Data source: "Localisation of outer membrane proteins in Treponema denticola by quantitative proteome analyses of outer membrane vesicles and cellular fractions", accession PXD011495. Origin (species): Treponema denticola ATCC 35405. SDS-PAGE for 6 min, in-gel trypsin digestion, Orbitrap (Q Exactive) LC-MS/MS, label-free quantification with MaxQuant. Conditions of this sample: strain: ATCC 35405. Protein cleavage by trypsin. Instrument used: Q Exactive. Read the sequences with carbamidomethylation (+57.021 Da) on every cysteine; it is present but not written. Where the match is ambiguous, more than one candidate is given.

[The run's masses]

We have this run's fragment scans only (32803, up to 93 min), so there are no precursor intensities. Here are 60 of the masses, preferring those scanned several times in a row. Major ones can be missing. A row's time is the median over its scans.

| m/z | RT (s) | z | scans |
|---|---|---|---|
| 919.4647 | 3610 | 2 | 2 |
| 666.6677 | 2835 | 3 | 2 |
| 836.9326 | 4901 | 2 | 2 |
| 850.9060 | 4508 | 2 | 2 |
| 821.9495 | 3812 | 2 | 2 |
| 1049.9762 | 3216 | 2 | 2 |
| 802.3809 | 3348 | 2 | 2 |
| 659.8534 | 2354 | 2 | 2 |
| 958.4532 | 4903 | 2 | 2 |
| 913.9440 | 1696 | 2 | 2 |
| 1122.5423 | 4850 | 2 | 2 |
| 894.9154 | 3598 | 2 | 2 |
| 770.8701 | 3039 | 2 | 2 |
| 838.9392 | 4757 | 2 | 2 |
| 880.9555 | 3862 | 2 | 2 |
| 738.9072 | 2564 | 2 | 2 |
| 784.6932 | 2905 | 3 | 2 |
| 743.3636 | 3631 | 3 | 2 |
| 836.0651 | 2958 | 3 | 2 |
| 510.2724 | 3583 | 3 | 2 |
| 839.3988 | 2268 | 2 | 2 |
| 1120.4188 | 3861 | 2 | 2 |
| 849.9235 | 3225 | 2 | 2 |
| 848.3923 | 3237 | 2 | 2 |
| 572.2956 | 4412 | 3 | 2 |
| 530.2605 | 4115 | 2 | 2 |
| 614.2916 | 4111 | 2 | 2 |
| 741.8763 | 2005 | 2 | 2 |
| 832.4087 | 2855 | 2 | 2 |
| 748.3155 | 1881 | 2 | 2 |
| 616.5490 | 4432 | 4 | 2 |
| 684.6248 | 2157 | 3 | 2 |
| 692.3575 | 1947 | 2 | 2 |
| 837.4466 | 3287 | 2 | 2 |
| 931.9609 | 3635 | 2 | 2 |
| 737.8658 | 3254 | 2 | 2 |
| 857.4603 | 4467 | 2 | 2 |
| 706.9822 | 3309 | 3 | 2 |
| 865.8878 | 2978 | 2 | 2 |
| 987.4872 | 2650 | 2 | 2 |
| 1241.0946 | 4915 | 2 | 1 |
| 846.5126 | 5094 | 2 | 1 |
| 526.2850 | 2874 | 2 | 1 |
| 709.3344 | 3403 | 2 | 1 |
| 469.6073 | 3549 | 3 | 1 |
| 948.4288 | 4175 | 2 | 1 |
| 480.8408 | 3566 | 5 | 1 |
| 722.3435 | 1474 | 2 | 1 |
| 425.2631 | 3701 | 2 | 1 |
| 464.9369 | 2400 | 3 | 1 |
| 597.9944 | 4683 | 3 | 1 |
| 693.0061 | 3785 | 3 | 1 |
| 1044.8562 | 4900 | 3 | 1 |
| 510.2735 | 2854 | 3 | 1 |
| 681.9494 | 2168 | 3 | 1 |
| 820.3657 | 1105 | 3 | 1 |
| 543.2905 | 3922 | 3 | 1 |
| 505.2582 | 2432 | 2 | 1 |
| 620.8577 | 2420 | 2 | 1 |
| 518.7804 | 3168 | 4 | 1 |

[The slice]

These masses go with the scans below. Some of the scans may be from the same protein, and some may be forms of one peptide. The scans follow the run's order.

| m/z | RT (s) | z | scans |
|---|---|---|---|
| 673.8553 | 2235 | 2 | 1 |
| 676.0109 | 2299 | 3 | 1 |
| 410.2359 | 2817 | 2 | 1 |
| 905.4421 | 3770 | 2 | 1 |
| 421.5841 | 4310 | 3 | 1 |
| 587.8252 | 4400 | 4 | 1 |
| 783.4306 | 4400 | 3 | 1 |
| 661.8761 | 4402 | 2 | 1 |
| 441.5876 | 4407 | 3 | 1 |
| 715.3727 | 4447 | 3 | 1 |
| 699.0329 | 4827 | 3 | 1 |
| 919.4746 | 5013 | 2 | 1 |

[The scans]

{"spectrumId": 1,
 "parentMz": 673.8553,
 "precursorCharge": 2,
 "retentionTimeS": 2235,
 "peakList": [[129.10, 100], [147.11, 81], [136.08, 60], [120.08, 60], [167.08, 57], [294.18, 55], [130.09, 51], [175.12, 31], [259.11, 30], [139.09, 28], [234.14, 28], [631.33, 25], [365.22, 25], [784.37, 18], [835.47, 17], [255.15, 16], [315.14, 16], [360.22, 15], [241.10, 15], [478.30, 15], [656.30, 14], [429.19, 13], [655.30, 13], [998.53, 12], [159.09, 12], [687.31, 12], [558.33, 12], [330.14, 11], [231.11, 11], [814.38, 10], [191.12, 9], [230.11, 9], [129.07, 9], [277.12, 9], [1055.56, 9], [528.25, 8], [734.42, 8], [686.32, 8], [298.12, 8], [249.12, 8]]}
Proposed sequence: none found

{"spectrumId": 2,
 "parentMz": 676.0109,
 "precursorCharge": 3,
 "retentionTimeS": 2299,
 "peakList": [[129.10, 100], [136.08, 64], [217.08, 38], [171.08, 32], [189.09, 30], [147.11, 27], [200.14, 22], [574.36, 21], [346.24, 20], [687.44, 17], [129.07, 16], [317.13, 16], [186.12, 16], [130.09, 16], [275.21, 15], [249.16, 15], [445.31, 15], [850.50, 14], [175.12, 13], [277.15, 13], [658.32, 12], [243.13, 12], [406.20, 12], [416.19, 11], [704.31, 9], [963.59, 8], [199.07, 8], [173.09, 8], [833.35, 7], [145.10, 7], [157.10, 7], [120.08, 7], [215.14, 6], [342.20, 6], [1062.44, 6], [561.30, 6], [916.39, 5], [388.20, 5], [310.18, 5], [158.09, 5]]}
Proposed sequence: TDSEGKNNSELYIEVAKK as its M+1 isotope (99%)
Source protein: Orotidine-5'-phosphate decarboxylase (pyrF, Q73KV7)
Annotated peaks: 129.10 y1-H2O | 130.09 y1-NH3 | 136.08 imm(Y) | 147.11 y1 | 186.12 GK internal | 189.09 a2 | 199.07 b2-H2O | 200.14 AK internal | 215.14 EL-CO internal | 217.08 b2 | 243.13 EL internal | 249.16 LY-CO internal | 275.21 y2 | 277.15 LY internal | 342.20 IEV internal | 346.24 y3 | 406.20 ELY internal | 445.31 y4 | 574.36 y5 | 687.44 y6 | 850.50 y7 | 963.59 y8 | 1062.44 b10

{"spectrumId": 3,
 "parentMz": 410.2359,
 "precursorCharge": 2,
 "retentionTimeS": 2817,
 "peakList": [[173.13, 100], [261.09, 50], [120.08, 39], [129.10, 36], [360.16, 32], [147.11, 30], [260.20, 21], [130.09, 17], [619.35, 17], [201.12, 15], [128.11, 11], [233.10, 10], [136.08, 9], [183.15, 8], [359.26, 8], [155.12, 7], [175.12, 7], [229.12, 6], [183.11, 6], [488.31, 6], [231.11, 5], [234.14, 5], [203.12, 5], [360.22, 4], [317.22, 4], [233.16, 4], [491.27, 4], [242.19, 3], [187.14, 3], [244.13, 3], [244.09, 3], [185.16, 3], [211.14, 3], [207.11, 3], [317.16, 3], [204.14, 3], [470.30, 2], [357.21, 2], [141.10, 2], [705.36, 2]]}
Proposed sequence: TVMEVLK (99%)
Source protein: Orotidine-5'-phosphate decarboxylase (pyrF, Q73KV7)
Annotated peaks: 129.10 y1-H2O | 130.09 y1-NH3 | 147.11 y1 | 173.13 a2 | 183.11 b2-H2O | 201.12 b2 | 203.12 VM-CO internal | 229.12 EV internal | 231.11 VM internal | 233.10 ME-CO internal | 242.19 y2-H2O | 260.20 y2 | 261.09 ME internal | 359.26 y3 | 360.16 VME internal | 470.30 y4-H2O | 488.31 y4 | 619.35 y5

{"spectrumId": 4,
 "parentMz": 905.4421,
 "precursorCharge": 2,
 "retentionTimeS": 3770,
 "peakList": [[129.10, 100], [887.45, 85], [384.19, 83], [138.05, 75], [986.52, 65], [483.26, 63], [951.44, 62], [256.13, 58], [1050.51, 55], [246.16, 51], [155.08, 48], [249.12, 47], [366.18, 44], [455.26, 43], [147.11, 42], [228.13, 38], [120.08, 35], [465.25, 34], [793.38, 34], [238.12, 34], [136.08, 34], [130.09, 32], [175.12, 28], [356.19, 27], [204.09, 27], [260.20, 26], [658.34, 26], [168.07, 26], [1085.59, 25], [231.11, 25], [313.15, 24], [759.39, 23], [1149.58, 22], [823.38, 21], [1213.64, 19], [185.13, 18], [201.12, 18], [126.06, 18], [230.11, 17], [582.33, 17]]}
Proposed sequence: EFPGTGAVVGATGM(ox)EELK as its M+1 isotope (90%)
Source protein: Orotidine-5'-phosphate decarboxylase (pyrF, Q73KV7)
Annotated peaks: 120.08 imm(F) | 129.10 y1-H2O | 130.09 y1-NH3 | 147.11 y1 | 228.13 GAV internal | 230.11 TGA internal | 238.12 PGT-H2O internal | 249.12 a2 | 256.13 PGT internal | 260.20 y2 | 313.15 PGTG internal | 384.19 PGTGA internal | 483.26 PGTGAV internal | 658.34 y6-CH4SO | 759.39 y7-CH4SO | 823.38 y7 | 887.45 y9-CH4SO | 951.44 y9 | 986.52 y10-CH4SO | 1050.51 y10 | 1149.58 y11 | 1213.64 y13-CH4SO

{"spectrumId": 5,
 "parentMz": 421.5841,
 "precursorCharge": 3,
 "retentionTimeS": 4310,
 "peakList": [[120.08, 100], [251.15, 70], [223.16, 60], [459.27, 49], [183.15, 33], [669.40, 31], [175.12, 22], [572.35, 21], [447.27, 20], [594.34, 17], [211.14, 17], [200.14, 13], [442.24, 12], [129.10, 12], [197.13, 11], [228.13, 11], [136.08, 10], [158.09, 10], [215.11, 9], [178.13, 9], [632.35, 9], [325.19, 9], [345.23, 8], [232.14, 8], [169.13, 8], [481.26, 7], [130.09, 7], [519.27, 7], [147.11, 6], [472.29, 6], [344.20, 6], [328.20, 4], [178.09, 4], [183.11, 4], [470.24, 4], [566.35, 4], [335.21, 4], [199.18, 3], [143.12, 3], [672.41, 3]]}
Proposed sequence: HIPVFPINLGR (99%)
Source protein: NAD kinase (nadK, Q73MB8)
Annotated peaks: 120.08 imm(F) | 158.09 y1-NH3 | 169.13 PV-CO internal | 175.12 y1 | 183.15 IP-CO internal | 197.13 PV internal | 200.14 IN-CO internal | 211.14 IP internal | 215.11 y2-NH3 | 223.16 a2 | 228.13 IN internal | 232.14 y2 | 251.15 b2 | 325.19 PIN internal | 328.20 y3-NH3 | 335.21 y6++ | 344.20 PVF internal | 345.23 y3 | 442.24 y4-NH3 | 447.27 b4 | 459.27 y4 | 566.35 a5 | 572.35 y5 | 594.34 b5 | 669.40 y6

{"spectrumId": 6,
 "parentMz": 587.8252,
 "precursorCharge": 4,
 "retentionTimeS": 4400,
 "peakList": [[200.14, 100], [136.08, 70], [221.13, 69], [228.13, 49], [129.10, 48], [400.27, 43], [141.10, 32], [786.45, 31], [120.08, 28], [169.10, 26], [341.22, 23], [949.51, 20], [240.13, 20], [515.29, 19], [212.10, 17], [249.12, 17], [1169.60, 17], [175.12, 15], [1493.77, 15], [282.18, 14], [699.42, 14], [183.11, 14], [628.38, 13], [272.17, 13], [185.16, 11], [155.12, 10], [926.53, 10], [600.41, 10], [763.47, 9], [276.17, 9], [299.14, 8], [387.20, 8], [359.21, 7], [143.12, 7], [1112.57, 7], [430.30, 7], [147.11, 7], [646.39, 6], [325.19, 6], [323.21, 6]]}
Proposed sequence: NLIPAAFKPNIGYYSALDKPR (99%)
Source protein: Orotidine-5'-phosphate decarboxylase (pyrF, Q73KV7)
Annotated peaks: 120.08 imm(F) | 136.08 imm(Y) | 141.10 PA-CO internal | 169.10 PA internal | 175.12 y1 | 200.14 a2 | 212.10 PN internal | 228.13 b2 | 240.13 PAA internal | 272.17 y2 | 276.17 FK internal | 282.18 IPA internal | 323.21 b3-H2O | 325.19 PNI internal | 341.22 b3 | 387.20 PAAF internal | 400.27 y3 | 515.29 y4 | 628.38 y5 | 699.42 y6 | 786.45 y7 | 949.51 y8 | 1112.57 y9 | 1169.60 y10 | 1493.77 y13

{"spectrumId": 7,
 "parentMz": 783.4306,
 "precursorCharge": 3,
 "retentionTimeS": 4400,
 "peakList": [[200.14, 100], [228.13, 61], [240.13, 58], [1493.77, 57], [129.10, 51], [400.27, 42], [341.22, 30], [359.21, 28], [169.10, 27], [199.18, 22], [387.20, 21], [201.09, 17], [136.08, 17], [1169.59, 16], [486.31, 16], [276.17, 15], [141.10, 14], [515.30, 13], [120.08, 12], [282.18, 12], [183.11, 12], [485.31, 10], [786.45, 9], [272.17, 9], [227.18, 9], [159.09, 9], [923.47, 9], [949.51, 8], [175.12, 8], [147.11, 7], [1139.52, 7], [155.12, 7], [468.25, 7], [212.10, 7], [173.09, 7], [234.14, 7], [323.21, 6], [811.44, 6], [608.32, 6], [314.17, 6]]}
The same neutral mass as scan 6, at another charge and at about the same time. Recurring here: that scan's y1, y2, y3, y4, y7, y8, y10 and y13.
Proposed sequence: NLIPAAFKPNIGYYSALDKPR (99%)
Source protein: Orotidine-5'-phosphate decarboxylase (pyrF, Q73KV7)
Annotated peaks: 120.08 imm(F) | 136.08 imm(Y) | 141.10 PA-CO internal | 169.10 PA internal | 175.12 y1 | 199.18 LI-CO internal | 200.14 a2 | 212.10 PN internal | 227.18 LI internal | 228.13 b2 | 240.13 PAA internal | 272.17 y2 | 276.17 FK internal | 282.18 IPA internal | 323.21 b3-H2O | 341.22 b3 | 387.20 PAAF internal | 400.27 y3 | 515.30 y4 | 786.45 y7 | 811.44 y14++ | 949.51 y8 | 1169.59 y10 | 1493.77 y13

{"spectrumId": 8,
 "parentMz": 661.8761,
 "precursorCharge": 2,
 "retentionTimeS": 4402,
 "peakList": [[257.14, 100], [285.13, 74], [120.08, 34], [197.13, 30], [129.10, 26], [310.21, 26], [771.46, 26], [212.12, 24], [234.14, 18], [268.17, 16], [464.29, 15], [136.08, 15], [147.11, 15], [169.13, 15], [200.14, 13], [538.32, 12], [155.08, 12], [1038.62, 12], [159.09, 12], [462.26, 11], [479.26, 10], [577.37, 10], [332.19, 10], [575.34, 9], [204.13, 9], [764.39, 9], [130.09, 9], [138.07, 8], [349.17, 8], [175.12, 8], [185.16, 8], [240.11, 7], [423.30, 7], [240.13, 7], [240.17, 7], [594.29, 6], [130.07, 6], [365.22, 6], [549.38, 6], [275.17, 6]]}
Proposed sequence: HFPGIPVILDSK (99%)
Source protein: Orotidine-5'-phosphate decarboxylase (pyrF, Q73KV7)
Annotated peaks: 120.08 imm(F) | 129.10 y1-H2O | 130.09 y1-NH3 | 147.11 y1 | 155.08 PG internal | 169.13 PV-CO internal | 197.13 PV internal | 234.14 y2 | 257.14 a2 | 268.17 PGI internal | 285.13 b2 | 310.21 IPV internal | 349.17 y3 | 365.22 PGIP internal | 423.30 IPVI internal | 462.26 y4 | 464.29 PGIPV internal | 538.32 PVILD internal | 575.34 y5 | 577.37 PGIPVI internal | 771.46 y7 | 1038.62 y10
Probably mixed in: ASVNWGIDFGAGK, 2+, precursor 661.33. Ions: 204.13 y2 | 275.17 y3 | 332.19 y4 | 479.26 y5 | 594.29 y6 | 764.39 y8

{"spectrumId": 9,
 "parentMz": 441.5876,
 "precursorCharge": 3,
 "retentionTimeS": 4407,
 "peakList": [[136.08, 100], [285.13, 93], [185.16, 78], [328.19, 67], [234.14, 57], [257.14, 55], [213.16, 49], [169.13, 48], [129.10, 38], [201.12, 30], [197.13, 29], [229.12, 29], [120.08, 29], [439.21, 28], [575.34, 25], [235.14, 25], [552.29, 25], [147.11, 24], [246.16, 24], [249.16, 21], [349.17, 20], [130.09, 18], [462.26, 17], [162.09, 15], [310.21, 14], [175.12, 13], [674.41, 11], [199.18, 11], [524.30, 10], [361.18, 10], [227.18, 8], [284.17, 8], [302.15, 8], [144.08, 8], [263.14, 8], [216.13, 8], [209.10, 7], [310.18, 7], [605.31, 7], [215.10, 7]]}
The same neutral mass as scan 8, in a different charge state and at about the same time. Shared peaks include that scan's b2, y1, y2, y3, y4 and y5.
Proposed sequence: HFPGIPVILDSK (99%)
Source protein: Orotidine-5'-phosphate decarboxylase (pyrF, Q73KV7)
Annotated peaks: 120.08 imm(F) | 129.10 y1-H2O | 130.09 y1-NH3 | 147.11 y1 | 216.13 y2-H2O | 234.14 y2 | 257.14 a2 | 285.13 b2 | 302.15 FPG internal | 310.21 IPV internal | 349.17 y3 | 439.21 b4 | 462.26 y4 | 524.30 a5 | 552.29 b5 | 575.34 y5 | 674.41 y6

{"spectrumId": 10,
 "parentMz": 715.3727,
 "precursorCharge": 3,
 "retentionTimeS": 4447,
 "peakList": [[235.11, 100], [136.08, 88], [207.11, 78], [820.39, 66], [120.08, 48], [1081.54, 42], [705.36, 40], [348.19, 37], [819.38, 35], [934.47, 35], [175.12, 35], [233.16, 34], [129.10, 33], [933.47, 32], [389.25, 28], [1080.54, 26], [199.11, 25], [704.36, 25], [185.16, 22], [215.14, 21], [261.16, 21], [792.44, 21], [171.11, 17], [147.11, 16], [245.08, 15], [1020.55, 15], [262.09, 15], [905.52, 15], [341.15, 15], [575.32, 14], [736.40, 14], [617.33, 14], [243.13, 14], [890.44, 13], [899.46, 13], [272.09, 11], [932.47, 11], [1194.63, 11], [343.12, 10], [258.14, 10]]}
Proposed sequence: KAPVPENYLELCINNIEK (90%)
Source protein: Orotidine-5'-phosphate decarboxylase (pyrF, Q73KV7)
Annotated peaks: 129.10 y1-H2O | 136.08 imm(Y) | 147.11 y1 | 258.14 y2-H2O | 617.33 y5 | 736.40 b7 | 890.44 y7 | 899.46 b8
Probably mixed in: AYIFIDEADITR, 2+, precursor 713.86. Ions: 175.12 y1 | 235.11 b2 | 348.19 b3 | 389.25 y3 | 575.32 y5 | 704.36 y6 | 819.38 y7 | 932.47 y8

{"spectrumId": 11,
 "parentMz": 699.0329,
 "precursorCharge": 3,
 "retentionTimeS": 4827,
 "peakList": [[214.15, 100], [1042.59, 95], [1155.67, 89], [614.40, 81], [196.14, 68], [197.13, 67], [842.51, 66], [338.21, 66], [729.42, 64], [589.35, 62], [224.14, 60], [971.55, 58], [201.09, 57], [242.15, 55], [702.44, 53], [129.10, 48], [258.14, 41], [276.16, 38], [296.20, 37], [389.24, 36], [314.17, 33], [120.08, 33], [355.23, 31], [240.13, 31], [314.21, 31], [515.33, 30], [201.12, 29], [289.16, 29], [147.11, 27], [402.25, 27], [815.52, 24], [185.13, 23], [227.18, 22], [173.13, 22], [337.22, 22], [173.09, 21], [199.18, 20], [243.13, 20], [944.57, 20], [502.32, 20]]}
Proposed sequence: EKDFSGSESLAEILSLIEK (99%)
Source protein: Orotidine-5'-phosphate decarboxylase (pyrF, Q73KV7)
Annotated peaks: 120.08 imm(F) | 129.10 y1-H2O | 147.11 y1 | 240.13 b2-H2O | 258.14 b2 | 276.16 y2 | 296.20 ILS-H2O internal | 314.17 LAE internal | 314.21 ILS internal | 389.24 y3 | 502.32 y4 | 589.35 y5 | 702.44 y6 | 815.52 y7 | 944.57 y8

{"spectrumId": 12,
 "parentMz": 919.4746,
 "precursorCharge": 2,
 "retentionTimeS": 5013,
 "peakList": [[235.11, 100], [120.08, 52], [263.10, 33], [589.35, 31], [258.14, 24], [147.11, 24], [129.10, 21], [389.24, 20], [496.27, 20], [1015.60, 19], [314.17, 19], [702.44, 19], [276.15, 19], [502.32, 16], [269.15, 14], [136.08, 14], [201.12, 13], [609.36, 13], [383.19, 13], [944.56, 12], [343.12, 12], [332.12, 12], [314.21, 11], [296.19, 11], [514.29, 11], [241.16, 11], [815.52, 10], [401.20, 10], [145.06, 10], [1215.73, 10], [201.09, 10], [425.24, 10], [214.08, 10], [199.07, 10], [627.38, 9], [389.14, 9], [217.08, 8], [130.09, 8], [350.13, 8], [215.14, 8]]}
Against scan 11, the neutral mass is about 257.14 Da lighter. Recurring here: scan 11's y1, y2, y3, y4, y5, y6, y7 and y8.
Proposed sequence: DFSGSESLAEILSLIEK (99%)
Source protein: Orotidine-5'-phosphate decarboxylase (pyrF, Q73KV7)
Annotated peaks: 120.08 imm(F) | 129.10 y1-H2O | 130.09 y1-NH3 | 145.06 SG internal | 147.11 y1 | 199.07 SE-H2O internal | 201.09 AE internal | 201.12 SL internal | 217.08 SE internal | 235.11 a2 | 258.14 y2-H2O | 263.10 b2 | 276.15 y2 | 296.19 ILS-H2O internal | 314.17 LAE internal | 314.21 ILS internal | 332.12 b3-H2O | 350.13 b3 | 389.14 b4-H2O | 389.24 y3 | 401.20 ESLA internal | 502.32 y4 | 589.35 y5 | 702.44 y6 | 815.52 y7 | 944.56 y8 | 1015.60 y9

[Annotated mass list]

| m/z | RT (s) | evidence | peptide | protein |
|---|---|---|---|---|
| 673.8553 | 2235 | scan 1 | unlabelled | - |
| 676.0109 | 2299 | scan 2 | TDSEGKNNSELYIEVAKK as its M+1 isotope | pyrF |
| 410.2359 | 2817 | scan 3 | TVMEVLK | pyrF |
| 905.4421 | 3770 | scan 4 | EFPGTGAVVGATGM(ox)EELK as its M+1 isotope | pyrF |
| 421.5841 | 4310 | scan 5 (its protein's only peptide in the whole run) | HIPVFPINLGR | nadK (rests on one peptide) |
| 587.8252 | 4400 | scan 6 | NLIPAAFKPNIGYYSALDKPR | pyrF |
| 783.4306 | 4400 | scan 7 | NLIPAAFKPNIGYYSALDKPR | pyrF |
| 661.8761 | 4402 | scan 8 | HFPGIPVILDSK | pyrF |
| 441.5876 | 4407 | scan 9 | HFPGIPVILDSK | pyrF |
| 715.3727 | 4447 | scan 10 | KAPVPENYLELCINNIEK | pyrF |
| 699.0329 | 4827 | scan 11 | EKDFSGSESLAEILSLIEK | pyrF |
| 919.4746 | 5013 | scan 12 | DFSGSESLAEILSLIEK | pyrF |

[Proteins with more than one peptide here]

- Scans 2, 3, 4, 6, 7, 8, 9, 10, 11 and 12: 8 peptides of Orotidine-5'-phosphate decarboxylase (pyrF, Q73KV7). These scans cover residues 55-106, 173-190, 197-214, 242-248 and 271-288 of its 300 residues.